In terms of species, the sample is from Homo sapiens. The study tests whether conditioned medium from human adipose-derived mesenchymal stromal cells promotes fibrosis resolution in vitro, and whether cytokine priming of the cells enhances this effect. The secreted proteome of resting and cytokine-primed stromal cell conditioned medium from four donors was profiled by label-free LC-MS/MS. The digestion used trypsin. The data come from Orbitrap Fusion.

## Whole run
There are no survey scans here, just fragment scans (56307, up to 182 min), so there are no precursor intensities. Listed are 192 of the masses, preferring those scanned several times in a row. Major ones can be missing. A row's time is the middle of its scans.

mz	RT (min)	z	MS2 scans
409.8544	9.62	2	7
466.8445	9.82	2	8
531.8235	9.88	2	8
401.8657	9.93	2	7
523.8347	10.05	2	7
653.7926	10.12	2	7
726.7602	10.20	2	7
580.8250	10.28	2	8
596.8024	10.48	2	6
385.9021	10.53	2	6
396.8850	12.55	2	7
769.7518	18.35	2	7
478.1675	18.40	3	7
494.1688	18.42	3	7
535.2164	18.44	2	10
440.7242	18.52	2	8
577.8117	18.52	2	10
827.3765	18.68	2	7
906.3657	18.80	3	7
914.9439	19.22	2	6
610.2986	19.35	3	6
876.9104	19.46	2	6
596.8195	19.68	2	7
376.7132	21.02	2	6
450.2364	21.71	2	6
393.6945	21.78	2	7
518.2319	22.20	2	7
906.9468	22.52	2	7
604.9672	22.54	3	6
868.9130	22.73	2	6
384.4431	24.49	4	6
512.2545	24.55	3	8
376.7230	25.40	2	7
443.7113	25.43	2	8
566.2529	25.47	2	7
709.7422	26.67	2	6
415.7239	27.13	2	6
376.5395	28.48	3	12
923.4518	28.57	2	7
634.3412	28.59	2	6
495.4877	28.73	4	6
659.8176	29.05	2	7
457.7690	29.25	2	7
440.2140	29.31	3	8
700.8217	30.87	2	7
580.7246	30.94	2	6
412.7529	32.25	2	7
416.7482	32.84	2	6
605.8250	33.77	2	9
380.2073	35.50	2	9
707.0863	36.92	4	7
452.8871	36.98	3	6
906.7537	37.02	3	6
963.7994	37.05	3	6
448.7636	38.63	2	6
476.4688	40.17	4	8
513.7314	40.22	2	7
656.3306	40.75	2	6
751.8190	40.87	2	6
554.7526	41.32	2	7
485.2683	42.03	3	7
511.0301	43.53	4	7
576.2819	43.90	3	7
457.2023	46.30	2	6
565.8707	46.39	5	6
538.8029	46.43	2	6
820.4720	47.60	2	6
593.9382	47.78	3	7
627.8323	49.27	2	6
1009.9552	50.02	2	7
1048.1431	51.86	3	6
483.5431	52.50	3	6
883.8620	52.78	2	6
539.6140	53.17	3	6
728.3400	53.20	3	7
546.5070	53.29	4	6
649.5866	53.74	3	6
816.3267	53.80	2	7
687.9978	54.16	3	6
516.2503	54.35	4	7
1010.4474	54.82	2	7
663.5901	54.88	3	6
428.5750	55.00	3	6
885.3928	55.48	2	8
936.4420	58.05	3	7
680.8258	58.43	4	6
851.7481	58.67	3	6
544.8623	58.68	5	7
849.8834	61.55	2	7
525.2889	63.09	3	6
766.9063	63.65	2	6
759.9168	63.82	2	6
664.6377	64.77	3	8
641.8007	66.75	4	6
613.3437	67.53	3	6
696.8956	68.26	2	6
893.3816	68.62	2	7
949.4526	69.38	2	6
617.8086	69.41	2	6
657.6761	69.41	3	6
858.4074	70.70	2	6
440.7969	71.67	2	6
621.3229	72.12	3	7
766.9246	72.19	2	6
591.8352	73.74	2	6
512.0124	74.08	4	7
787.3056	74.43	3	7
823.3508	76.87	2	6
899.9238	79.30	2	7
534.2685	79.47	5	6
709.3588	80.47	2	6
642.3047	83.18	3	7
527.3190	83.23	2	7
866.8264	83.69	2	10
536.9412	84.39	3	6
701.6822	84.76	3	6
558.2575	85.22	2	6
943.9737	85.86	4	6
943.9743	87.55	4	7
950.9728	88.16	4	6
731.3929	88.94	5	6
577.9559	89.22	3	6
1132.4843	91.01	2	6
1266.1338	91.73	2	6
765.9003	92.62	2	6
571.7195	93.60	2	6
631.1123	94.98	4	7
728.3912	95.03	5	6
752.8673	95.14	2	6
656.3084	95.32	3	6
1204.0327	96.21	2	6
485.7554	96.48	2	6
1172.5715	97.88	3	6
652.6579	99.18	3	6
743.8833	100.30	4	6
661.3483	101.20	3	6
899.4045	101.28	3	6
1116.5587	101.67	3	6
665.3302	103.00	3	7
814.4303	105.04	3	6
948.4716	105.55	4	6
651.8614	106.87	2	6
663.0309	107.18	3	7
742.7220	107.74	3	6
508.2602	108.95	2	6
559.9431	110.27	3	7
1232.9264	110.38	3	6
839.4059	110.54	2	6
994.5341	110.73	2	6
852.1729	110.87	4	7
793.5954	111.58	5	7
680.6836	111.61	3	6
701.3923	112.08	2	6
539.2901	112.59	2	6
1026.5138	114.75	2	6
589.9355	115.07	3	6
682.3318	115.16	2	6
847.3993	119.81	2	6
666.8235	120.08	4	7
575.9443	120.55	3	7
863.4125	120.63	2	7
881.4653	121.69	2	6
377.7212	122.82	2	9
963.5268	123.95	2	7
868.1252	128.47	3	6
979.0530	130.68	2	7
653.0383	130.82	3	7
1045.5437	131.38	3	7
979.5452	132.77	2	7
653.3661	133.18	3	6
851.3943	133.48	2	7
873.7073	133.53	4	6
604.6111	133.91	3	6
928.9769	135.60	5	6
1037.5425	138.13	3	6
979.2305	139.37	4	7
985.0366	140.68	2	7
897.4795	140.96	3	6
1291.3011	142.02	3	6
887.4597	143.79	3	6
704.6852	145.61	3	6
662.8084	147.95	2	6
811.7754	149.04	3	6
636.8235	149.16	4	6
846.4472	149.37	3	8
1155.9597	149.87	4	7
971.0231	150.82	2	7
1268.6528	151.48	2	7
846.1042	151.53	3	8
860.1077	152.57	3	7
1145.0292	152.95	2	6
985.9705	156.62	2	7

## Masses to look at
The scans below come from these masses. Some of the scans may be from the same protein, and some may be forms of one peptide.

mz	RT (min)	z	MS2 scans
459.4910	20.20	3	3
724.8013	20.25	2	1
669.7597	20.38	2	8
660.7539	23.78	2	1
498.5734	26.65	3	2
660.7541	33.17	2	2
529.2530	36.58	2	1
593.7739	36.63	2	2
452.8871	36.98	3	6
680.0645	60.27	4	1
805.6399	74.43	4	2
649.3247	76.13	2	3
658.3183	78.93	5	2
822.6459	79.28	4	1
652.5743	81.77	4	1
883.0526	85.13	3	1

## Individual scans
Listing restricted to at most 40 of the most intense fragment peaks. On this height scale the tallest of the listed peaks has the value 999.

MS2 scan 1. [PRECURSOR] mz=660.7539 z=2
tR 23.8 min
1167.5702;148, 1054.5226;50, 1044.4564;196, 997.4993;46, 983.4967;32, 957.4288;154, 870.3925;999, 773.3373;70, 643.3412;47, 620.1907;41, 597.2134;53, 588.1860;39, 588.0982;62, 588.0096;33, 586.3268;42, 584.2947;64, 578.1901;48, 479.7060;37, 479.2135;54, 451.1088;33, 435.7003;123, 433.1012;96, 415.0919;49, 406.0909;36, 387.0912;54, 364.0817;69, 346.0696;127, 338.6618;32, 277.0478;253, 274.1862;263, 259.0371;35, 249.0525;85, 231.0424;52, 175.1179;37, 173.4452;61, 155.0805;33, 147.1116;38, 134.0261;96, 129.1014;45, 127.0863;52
Explained peaks: y1 = 175.1179; y2 = 274.1862; y6^2+ = 338.6618; y7 = 773.3373; y8 = 870.3925; y8^2+ = 435.7003; y9 = 957.4288; y9^2+ = 479.2135; y10 = 1044.4564; b2 = 277.0478; b3 = 364.0817; b4 = 451.1088; b2-H2O = 259.0371; b3-H2O = 346.0696; b4-H2O = 433.1012; a1 = 134.0261; a2 = 249.0525; PD[Dehydrated]SAED internal = 597.2134
Proposed peptide: C[Carboxymethyl]DSSPD[Dehydrated]SAEDVR, very weak; else C[Carboxymethyl]DSSPDSAED[Dehydrated]VR, very weak; else C[Carboxymethyl]DSSPDS[Dehydrated]AEDVR, very weak; else C[Carboxymethyl]DSSPDSAE[Dehydrated]DVR, very weak

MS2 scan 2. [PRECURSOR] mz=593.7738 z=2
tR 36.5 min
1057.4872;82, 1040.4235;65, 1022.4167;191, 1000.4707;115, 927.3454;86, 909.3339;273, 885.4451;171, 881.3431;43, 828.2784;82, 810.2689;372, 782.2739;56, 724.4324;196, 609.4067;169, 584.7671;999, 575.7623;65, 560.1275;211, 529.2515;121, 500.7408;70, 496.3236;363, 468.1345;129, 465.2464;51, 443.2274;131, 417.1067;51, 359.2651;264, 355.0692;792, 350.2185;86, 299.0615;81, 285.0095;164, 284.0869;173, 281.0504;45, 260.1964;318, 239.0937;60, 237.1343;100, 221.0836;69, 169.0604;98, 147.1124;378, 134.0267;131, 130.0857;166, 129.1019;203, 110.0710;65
Explained peaks: y1 = 147.1124; y2 = 260.1964; y3 = 359.2651; y4 = 496.3236; y5 = 609.4067; y6 = 724.4324; y7 = 885.4451; y7^2+ = 443.2274; y8 = 1000.4707; y8^2+ = 500.7408; y9 = 1057.4872; y9^2+ = 529.2515; b7 = 828.2784; b8 = 927.3454; b9 = 1040.4235; y1-H2O = 129.1019; y1-NH3 = 130.0857; b2-H2O = 169.0604; b3-H2O = 284.0869; b5-H2O = 560.1275; b7-H2O = 810.2689; b8-H2O = 909.3339; b9-H2O = 1022.4167; precursor-H2O^2+ = 584.7671; HV internal = 237.1343; IHV internal = 350.2185; DIHV internal = 465.2464; Imm-H = 110.0710
Proposed peptide: EGDC[Carboxymethyl]DIHVLK, very strong

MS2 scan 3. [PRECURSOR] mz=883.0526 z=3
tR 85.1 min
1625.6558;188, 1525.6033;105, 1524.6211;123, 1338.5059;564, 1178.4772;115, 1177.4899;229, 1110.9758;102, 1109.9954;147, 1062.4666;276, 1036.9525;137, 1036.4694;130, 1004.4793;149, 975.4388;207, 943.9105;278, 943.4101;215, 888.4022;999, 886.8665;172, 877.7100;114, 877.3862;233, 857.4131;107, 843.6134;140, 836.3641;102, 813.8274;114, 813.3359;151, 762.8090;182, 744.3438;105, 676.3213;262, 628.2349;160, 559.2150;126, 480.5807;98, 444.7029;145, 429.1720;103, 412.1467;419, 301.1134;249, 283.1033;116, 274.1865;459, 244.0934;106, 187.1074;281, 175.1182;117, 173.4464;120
Explained peaks: y1 = 175.1182; y2 = 274.1865; y6 = 676.3213; y8 = 888.4022; y8^2+ = 444.7029; y9 = 975.4388; y10 = 1062.4666; y11 = 1177.4899; y12 = 1338.5059; y13 = 1524.6211; y13^2+ = 762.8090; y14 = 1625.6558; y14^2+ = 813.3359; y15^2+ = 886.8665; y16^2+ = 943.4101; y18^2+ = 1036.4694; y19^2+ = 1109.9954; b2 = 244.0934; b3 = 301.1134; b4 = 429.1720; b3-H2O = 283.1033; b4-NH3 = 412.1467; b5-NH3 = 559.2150; b8-H2O = 857.4131; b9-H2O = 1004.4793; b21-H2O^2+ = 1178.4772; precursor-NH3^3+ = 877.3862; SV internal = 187.1074; y16^2+ 13C = 943.9105
Proposed peptide: QDGQFSVLFTK[Carboxymethyl]C[Carboxymethyl]DSSPDSAEDVR, moderate

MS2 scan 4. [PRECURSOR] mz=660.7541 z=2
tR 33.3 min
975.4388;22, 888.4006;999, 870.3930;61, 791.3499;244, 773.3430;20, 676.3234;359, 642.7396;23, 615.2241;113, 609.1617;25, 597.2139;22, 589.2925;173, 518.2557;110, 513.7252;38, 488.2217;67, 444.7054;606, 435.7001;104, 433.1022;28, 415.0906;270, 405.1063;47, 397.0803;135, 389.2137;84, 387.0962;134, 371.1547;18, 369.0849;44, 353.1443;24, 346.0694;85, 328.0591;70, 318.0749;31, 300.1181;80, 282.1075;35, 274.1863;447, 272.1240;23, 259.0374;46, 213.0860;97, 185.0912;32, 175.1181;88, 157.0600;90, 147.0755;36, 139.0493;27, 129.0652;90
Explained peaks: y1 = 175.1181; y2 = 274.1863; y3 = 389.2137; y4 = 518.2557; y5 = 589.2925; y6 = 676.3234; y7 = 791.3499; y8 = 888.4006; y8^2+ = 444.7054; y9 = 975.4388; y9^2+ = 488.2217; b2 = 259.0374; b3 = 346.0694; b4 = 433.1022; y7-H2O = 773.3430; y8-H2O = 870.3930; y8-H2O^2+ = 435.7001; b3-H2O = 328.0591; b4-H2O = 415.0906; a3 = 318.0749; a4 = 405.1063; SP internal = 185.0912; PD internal = 213.0860; SSP internal = 272.1240; SPD-H2O internal = 282.1075; SPD internal = 300.1181; PDSA internal = 371.1547; PDSAED internal = 615.2241
Proposed peptide: C[Carboxymethyl]D[Dehydrated]SSPDSAEDVR, strong

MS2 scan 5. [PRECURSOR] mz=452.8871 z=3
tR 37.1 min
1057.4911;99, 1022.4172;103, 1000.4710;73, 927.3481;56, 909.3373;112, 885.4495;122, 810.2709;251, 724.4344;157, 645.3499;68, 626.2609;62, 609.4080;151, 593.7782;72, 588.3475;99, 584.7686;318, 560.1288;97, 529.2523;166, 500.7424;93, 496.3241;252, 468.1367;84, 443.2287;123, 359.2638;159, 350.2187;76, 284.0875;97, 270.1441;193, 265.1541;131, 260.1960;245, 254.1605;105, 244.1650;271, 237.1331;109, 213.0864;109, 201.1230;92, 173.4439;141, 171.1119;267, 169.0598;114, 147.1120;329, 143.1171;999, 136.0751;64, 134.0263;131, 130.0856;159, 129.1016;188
Relative to scan 2, this peptide measures about 170.11 Da heavier. The peaks in common include that scan's y5, y6, y7, y7^2+, y8, y8^2+, y9 and y9^2+.
Explained peaks: y1 = 147.1120; y2 = 260.1960; y3 = 359.2638; y4 = 496.3241; y5 = 609.4080; y6 = 724.4344; y7 = 885.4495; y7^2+ = 443.2287; y8 = 1000.4710; y8^2+ = 500.7424; y9 = 1057.4911; y9^2+ = 529.2523; y10^2+ = 593.7782; b2 = 171.1119; y1-H2O = 129.1016; y1-NH3 = 130.0856; y10-H2O^2+ = 584.7686; a2 = 143.1171; HV internal = 237.1331; IHV internal = 350.2187
Proposed peptide: AVEGDC[Carboxymethyl]DIHVLK, very strong

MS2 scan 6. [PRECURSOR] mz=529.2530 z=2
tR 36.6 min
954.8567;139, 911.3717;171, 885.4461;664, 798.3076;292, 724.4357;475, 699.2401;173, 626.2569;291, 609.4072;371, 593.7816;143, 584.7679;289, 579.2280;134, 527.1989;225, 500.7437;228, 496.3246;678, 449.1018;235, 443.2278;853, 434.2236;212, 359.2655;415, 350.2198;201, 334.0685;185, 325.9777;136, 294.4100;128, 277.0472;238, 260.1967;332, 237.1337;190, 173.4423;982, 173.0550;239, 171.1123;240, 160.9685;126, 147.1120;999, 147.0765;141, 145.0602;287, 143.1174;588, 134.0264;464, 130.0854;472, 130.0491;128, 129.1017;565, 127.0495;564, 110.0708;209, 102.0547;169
Against scan 2, the neutral mass is about 129.04 Da lighter. The peaks in common include that scan's y2, y3, y4, y5, y6, y7, y7^2+ and y8^2+. Shifted by that mass: that scan's b7 to 699.2401 (b6 here), b8 to 798.3076 (b7 here).
Explained peaks: y1 = 147.1120; y2 = 260.1967; y3 = 359.2655; y4 = 496.3246; y5 = 609.4072; y6 = 724.4357; y7 = 885.4461; y7^2+ = 443.2278; y8^2+ = 500.7437; b2 = 173.0550; b3 = 334.0685; b4 = 449.1018; b6 = 699.2401; b7 = 798.3076; y1-H2O = 129.1017; y1-NH3 = 130.0854; y7-H2O^2+ = 434.2236; a2 = 145.0602; HV internal = 237.1337; DC[Carboxymethyl] internal = 277.0472; IHV internal = 350.2198; Imm-H = 110.0708
Proposed peptide: GDC[Carboxymethyl]DIHVLK, very strong

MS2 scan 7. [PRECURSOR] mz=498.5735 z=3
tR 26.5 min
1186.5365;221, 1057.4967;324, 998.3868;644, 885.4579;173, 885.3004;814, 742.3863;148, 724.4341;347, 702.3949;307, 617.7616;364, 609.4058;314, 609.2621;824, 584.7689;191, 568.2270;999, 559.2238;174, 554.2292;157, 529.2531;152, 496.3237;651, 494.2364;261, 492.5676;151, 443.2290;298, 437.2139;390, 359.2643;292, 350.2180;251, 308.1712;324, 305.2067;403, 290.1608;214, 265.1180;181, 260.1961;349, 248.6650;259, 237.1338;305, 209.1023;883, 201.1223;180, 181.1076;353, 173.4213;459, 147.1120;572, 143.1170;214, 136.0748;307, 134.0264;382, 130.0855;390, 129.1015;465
Against scan 5, this peptide measures about 137.06 Da heavier. The peaks in common include scan 5's y3, y4, y5, y6, y7, y7^2+, y9 and y9^2+. Moved by the same mass: that scan's b2 to 308.1712 (b3 here).
Explained peaks: y1 = 147.1120; y2 = 260.1961; y3 = 359.2643; y4 = 496.3237; y4^2+ = 248.6650; y5 = 609.4058; y5^2+ = 305.2067; y6 = 724.4341; y7 = 885.4579; y7^2+ = 443.2290; y9 = 1057.4967; y9^2+ = 529.2531; y10 = 1186.5365; b2 = 209.1023; b3 = 308.1712; b4 = 437.2139; b5 = 494.2364; b6 = 609.2621; b8 = 885.3004; b9 = 998.3868; b10^2+ = 568.2270; b11^2+ = 617.7616; y1-H2O = 129.1015; y1-NH3 = 130.0855; y10-H2O^2+ = 584.7689; b3-H2O = 290.1608; b10-H2O^2+ = 559.2238; a2 = 181.1076; precursor-H2O^3+ = 492.5676; HV internal = 237.1338; IHV internal = 350.2180
Proposed peptide: HAVEGDC[Carboxymethyl]DIHVLK, very strong

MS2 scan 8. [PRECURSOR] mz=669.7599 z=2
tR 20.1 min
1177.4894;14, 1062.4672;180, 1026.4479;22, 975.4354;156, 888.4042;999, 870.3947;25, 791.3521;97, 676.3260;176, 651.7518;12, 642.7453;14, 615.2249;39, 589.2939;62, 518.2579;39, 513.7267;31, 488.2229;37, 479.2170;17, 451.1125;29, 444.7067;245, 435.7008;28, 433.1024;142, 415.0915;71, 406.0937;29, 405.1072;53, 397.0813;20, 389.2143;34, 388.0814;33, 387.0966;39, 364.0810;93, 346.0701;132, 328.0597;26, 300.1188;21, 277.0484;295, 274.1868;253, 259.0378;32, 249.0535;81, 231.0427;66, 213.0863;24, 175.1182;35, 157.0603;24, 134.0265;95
Compared with scan 4, this peptide measures about 18.01 Da heavier. The peaks in common include that scan's y4, y5, y6, y7, y8, y8^2+, y9 and y9^2+. Moved by the same mass: that scan's b2 to 277.0484, b3 to 364.0810, b4 to 451.1125.
Explained peaks: y1 = 175.1182; y2 = 274.1868; y3 = 389.2143; y4 = 518.2579; y5 = 589.2939; y6 = 676.3260; y7 = 791.3521; y8 = 888.4042; y8^2+ = 444.7067; y9 = 975.4354; y9^2+ = 488.2229; y10 = 1062.4672; y11 = 1177.4894; b2 = 277.0484; b3 = 364.0810; b4 = 451.1125; y8-H2O = 870.3947; y8-H2O^2+ = 435.7008; y9-H2O^2+ = 479.2170; b2-H2O = 259.0378; b3-H2O = 346.0701; b4-H2O = 433.1024; a1 = 134.0265; a2 = 249.0535; PD internal = 213.0863; SPD internal = 300.1188; PDSAED internal = 615.2249
Proposed peptide: C[Carboxymethyl]DSSPDSAEDVR, very strong

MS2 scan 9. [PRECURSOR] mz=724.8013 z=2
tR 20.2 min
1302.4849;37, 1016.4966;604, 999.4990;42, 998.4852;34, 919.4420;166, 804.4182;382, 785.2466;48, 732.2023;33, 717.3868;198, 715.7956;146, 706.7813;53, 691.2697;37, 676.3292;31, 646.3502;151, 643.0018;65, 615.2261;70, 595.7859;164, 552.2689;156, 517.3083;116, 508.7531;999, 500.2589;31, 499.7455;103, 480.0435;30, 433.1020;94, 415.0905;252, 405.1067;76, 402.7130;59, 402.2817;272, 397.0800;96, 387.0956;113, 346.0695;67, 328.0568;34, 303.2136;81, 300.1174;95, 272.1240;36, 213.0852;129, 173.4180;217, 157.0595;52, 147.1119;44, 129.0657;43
Relative to scan 4, this peptide measures about 128.09 Da heavier. Shared peaks include that scan's b3 and b4. Moved by the same mass: scan 4's y1 to 303.2136 (y2 here), y2 to 402.2817 (y3 here), y3 to 517.3083 (y4 here), y4 to 646.3502 (y5 here), y5 to 717.3868 (y6 here).
Explained peaks: y1 = 147.1119; y2 = 303.2136; y3 = 402.2817; y4 = 517.3083; y5 = 646.3502; y6 = 717.3868; y7 = 804.4182; y7^2+ = 402.7130; y8 = 919.4420; y9 = 1016.4966; y9^2+ = 508.7531; y10^2+ = 552.2689; y11^2+ = 595.7859; b3 = 346.0695; b4 = 433.1020; b12 = 1302.4849; y9-H2O = 998.4852; y9-H2O^2+ = 499.7455; b3-H2O = 328.0568; b4-H2O = 415.0905; a4 = 405.1067; precursor-H2O^2+ = 715.7956; PD internal = 213.0852; SSP internal = 272.1240; SPD internal = 300.1174; PDSAED internal = 615.2261
Proposed peptide: C[Carboxymethyl]D[Dehydrated]SSPDSAEDVRK, strong

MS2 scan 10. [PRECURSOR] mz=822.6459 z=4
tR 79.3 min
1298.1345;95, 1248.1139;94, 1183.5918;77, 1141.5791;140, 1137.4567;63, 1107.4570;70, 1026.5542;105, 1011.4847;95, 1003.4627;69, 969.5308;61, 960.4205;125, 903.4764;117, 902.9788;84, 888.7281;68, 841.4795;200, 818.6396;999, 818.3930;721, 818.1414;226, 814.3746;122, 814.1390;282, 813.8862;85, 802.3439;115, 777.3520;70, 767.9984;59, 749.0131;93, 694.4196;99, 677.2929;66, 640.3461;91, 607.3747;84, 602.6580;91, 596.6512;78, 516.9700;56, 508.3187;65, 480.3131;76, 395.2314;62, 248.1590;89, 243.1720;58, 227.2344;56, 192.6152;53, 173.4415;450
Explained peaks: y2 = 248.1590; y3 = 395.2314; y4 = 508.3187; y5 = 607.3747; y6 = 694.4196; y7 = 841.4795; y8 = 969.5308; y9 = 1026.5542; y10 = 1141.5791; y15^2+ = 902.9788; y20^2+ = 1183.5918; y21^2+ = 1248.1139; b6-NH3 = 677.2929; precursor-H2O^4+ = 818.1414; precursor-NH3^4+ = 818.3930; precursor-NH3^4+ 13C = 818.6396; y15^2+ 13C = 903.4764
Proposed peptide: QQTQHAVEGDC[Carboxymethyl]DIHVLK[Carboxymethyl]QDGQFSVLFTK, very weak

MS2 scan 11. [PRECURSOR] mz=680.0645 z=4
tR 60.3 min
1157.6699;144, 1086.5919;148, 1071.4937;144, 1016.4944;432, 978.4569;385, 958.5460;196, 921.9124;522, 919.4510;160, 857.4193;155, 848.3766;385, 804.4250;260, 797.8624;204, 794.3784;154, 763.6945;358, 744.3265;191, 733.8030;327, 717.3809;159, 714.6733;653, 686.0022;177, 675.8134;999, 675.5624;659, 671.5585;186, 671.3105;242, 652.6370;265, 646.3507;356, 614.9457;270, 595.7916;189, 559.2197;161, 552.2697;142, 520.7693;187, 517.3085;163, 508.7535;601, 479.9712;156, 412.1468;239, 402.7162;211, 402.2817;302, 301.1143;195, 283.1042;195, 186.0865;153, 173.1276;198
Against scan 9, the neutral mass is about 1268.64 Da heavier. The peaks in common include that scan's y6, y7, y7^2+, y8, y9, y9^2+, y10^2+ and y11^2+.
Explained peaks: y3 = 402.2817; y4 = 517.3085; y5 = 646.3507; y6 = 717.3809; y7 = 804.4250; y7^2+ = 402.7162; y8 = 919.4510; y9 = 1016.4944; y9^2+ = 508.7535; y10^2+ = 552.2697; y11^2+ = 595.7916; y13^2+ = 733.8030; y14^2+ = 797.8624; y15^2+ = 848.3766; y16^2+ = 921.9124; y16^3+ = 614.9457; y17^2+ = 978.4569; y17^3+ = 652.6370; y19^2+ = 1071.4937; y19^3+ = 714.6733; y20^3+ = 763.6945; b3 = 301.1143; b3-H2O = 283.1042; b4-NH3 = 412.1468; b5-NH3 = 559.2197; b7-H2O = 744.3265; b8-H2O = 857.4193; precursor-H2O^4+ = 675.5624; precursor-NH3^4+ = 675.8134; GQ internal = 186.0865
Proposed peptide: QDGQFSVLFTKC[Carboxymethyl]DSSPDSAEDVRK, very strong

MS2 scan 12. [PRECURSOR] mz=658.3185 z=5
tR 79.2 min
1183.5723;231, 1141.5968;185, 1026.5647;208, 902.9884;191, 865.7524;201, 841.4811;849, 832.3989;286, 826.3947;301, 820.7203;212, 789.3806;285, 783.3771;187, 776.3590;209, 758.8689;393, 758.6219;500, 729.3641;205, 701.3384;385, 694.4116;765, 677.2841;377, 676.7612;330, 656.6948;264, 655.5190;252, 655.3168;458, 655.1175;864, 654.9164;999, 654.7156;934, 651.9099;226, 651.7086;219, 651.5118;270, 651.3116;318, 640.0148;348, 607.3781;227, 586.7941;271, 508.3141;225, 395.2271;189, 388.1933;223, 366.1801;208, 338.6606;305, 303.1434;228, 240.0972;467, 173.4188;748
Explained peaks: y3 = 395.2271; y4 = 508.3141; y5 = 607.3781; y6 = 694.4116; y7 = 841.4811; y9 = 1026.5647; y10 = 1141.5968; y15^2+ = 902.9884; y16^3+ = 640.0148; y20^2+ = 1183.5723; y20^3+ = 789.3806; y21^3+ = 832.3989; b2-NH3 = 240.0972; b5-H2O^2+ = 303.1434; b6-H2O^2+ = 338.6606; b7-NH3 = 776.3590; b7-H2O^2+ = 388.1933; b12-H2O^2+ = 676.7612; precursor-H2O^5+ = 654.7156; precursor-NH3^5+ = 654.9164; DIH internal = 366.1801; precursor-NH3^5+ 13C = 655.1175; precursor-NH3^5+ 13C2 = 655.3168; precursor-NH3^5+ 13C3 = 655.5190
Proposed peptide: QQTQHAVEGDC[Carboxymethyl]DIHVLK[Carboxymethyl]QDGQFSVLFTK, very weak

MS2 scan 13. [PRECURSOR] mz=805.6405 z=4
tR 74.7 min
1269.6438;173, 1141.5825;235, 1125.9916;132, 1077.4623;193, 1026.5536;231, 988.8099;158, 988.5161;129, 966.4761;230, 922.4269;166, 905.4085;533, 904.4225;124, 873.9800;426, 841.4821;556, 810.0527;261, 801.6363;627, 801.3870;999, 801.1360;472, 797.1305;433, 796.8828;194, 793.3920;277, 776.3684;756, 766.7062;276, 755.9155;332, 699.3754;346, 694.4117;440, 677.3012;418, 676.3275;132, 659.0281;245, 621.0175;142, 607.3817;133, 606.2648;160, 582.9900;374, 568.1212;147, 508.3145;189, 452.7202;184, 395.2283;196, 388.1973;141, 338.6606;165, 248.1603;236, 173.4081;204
Explained peaks: y2 = 248.1603; y3 = 395.2283; y4 = 508.3145; y5 = 607.3817; y6 = 694.4117; y7 = 841.4821; y9 = 1026.5536; y10 = 1141.5825; y11 = 1269.6438; y12^2+ = 699.3754; y13^2+ = 755.9155; y15^2+ = 873.9800; y15^3+ = 582.9900; y17^3+ = 659.0281; y20^3+ = 766.7062; b7 = 793.3920; b8 = 922.4269; b20^2+ = 1125.9916; b5-NH3 = 606.2648; b6-NH3 = 677.3012; b6-H2O^2+ = 338.6606; b7-NH3 = 776.3684; b7-H2O^2+ = 388.1973; b8-H2O = 904.4225; b8-NH3 = 905.4085; b8-H2O^2+ = 452.7202; b10-NH3 = 1077.4623; precursor-H2O^4+ = 801.1360; precursor-NH3^4+ = 801.3870; precursor-NH3^4+ 13C = 801.6363
Proposed peptide: QQTQHAVEGDC[Trioxidation]DIHVLKQDGQFSVLFTK, strong

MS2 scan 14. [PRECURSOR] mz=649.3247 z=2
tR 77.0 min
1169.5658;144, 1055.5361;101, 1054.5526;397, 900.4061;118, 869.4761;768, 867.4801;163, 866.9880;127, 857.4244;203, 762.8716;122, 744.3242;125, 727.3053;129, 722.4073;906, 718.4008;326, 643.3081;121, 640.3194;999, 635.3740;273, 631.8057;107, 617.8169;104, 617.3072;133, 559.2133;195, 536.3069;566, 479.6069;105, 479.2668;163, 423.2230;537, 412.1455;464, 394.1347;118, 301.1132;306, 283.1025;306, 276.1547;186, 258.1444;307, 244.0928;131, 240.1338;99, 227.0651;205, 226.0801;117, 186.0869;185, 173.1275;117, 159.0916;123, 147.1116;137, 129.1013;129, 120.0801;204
Explained peaks: y1 = 147.1116; y2 = 276.1547; y3 = 423.2230; y4 = 536.3069; y5 = 635.3740; y6 = 722.4073; y7 = 869.4761; y9 = 1054.5526; b2 = 244.0928; b3 = 301.1132; y1-H2O = 129.1013; y2-H2O = 258.1444; b2-H2O = 226.0801; b2-NH3 = 227.0651; b3-H2O = 283.1025; b4-NH3 = 412.1455; b5-NH3 = 559.2133; b7-H2O = 744.3242; precursor-H2O^2+ = 640.3194; GQ internal = 186.0869; Imm-F = 120.0801
Proposed peptide: QDGQFSVLFT[Formyl]K, strong

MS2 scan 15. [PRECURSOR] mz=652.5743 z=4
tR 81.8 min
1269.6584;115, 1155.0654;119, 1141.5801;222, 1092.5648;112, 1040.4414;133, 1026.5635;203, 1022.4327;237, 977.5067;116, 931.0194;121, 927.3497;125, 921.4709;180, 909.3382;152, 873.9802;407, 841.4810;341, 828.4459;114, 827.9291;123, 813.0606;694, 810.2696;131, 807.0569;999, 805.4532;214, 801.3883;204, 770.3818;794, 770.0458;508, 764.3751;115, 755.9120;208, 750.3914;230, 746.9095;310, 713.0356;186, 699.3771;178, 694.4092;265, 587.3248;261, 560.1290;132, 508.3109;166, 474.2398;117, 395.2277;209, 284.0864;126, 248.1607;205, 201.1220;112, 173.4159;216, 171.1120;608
Against scan 13, the neutral mass is about 612.26 Da lighter. Shared peaks include that scan's y6, y7, y9, y10, y11, y12^2+, y13^2+ and y15^2+.
Explained peaks: y2 = 248.1607; y3 = 395.2277; y4 = 508.3109; y6 = 694.4092; y7 = 841.4810; y9 = 1026.5635; y10 = 1141.5801; y11 = 1269.6584; y12^2+ = 699.3771; y13^2+ = 755.9120; y14^2+ = 805.4532; y15^2+ = 873.9802; y20^3+ = 770.0458; y21^3+ = 813.0606; b2 = 171.1120; y13-H2O^2+ = 746.9095; y20^3+ 13C = 770.3818
Proposed peptide: AVEGDC[Carboxymethyl]DIHVLKQDGQFSVLFTK, very strong

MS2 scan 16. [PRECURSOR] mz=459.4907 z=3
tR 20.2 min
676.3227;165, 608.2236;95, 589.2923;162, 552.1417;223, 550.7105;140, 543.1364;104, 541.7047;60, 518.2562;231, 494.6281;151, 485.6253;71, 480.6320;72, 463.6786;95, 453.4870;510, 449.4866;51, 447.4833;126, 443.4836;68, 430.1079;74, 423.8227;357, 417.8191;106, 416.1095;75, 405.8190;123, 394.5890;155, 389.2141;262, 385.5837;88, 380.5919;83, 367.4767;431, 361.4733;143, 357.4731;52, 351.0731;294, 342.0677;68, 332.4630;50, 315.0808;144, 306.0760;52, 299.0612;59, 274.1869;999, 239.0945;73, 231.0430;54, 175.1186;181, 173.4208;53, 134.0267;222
Compared with scan 8, this peptide measures about 37.95 Da heavier. The peaks in common include that scan's y1, y2, y3, y4, y5 and y6. Moved by the same mass, divided by the ion's charge: scan 8's y8^2+ to 463.6786.
Explained peaks: y1 = 175.1186; y2 = 274.1869; y3 = 389.2141; y4 = 518.2562; y5 = 589.2923; y6 = 676.3227; y8^2+ = 463.6786; y10^2+ = 550.7105; y10^3+ = 367.4767; y11^2+ = 608.2236; y11^3+ = 405.8190; y10-H2O^2+ = 541.7047; a1 = 134.0267; precursor-H2O^3+ = 453.4870
Proposed peptide: C[Carboxymethyl]DSSPDSAEDVR with a calcium ion in place of two protons (+37.947 Da); the site is not settled, strong

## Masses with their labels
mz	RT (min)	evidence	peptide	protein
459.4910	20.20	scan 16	C[Carboxymethyl]DSSPDSAEDVR plus a calcium ion in place of two protons (+37.947 Da), site not determined	AHSG of Bos taurus, a contaminant
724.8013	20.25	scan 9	C[Carboxymethyl]D[Dehydrated]SSPDSAEDVRK	AHSG of Bos taurus, a contaminant
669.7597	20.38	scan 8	C[Carboxymethyl]DSSPDSAEDVR	AHSG of Bos taurus, a contaminant
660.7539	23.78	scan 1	C[Carboxymethyl]DSSPD[Dehydrated]SAEDVR (site uncertain)	AHSG of Bos taurus, a contaminant
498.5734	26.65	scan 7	HAVEGDC[Carboxymethyl]DIHVLK	AHSG of Bos taurus, a contaminant
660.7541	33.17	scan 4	C[Carboxymethyl]D[Dehydrated]SSPDSAEDVR	AHSG of Bos taurus, a contaminant
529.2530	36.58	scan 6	GDC[Carboxymethyl]DIHVLK	AHSG of Bos taurus, a contaminant
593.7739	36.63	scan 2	EGDC[Carboxymethyl]DIHVLK	AHSG of Bos taurus, a contaminant
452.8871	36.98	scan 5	AVEGDC[Carboxymethyl]DIHVLK	AHSG of Bos taurus, a contaminant
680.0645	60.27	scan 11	QDGQFSVLFTKC[Carboxymethyl]DSSPDSAEDVRK	AHSG of Bos taurus, a contaminant
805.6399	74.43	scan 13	QQTQHAVEGDC[Trioxidation]DIHVLKQDGQFSVLFTK	AHSG of Bos taurus, a contaminant
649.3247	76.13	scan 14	QDGQFSVLFT[Formyl]K	AHSG of Bos taurus, a contaminant
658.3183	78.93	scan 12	QQTQHAVEGDC[Carboxymethyl]DIHVLK[Carboxymethyl]QDGQFSVLFTK (only a guess)	AHSG of Bos taurus, a contaminant, if the peptide is right
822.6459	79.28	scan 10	QQTQHAVEGDC[Carboxymethyl]DIHVLK[Carboxymethyl]QDGQFSVLFTK (only a guess)	AHSG of Bos taurus, a contaminant, if the peptide is right
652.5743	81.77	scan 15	AVEGDC[Carboxymethyl]DIHVLKQDGQFSVLFTK	AHSG of Bos taurus, a contaminant
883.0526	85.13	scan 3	QDGQFSVLFTK[Carboxymethyl]C[Carboxymethyl]DSSPDSAEDVR (uncertain)	AHSG of Bos taurus, a contaminant, if the peptide is right

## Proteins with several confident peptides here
- Scans 1, 2, 4, 5, 6, 7, 8, 9, 11, 13, 14, 15 and 16: 10 peptides of Alpha-2-HS-glycoprotein (AHSG, P12763, Bos taurus), a common contaminant. These scans cover residues 104-144 of its 359 residues. Scans 3, 10 and 12 may belong here too.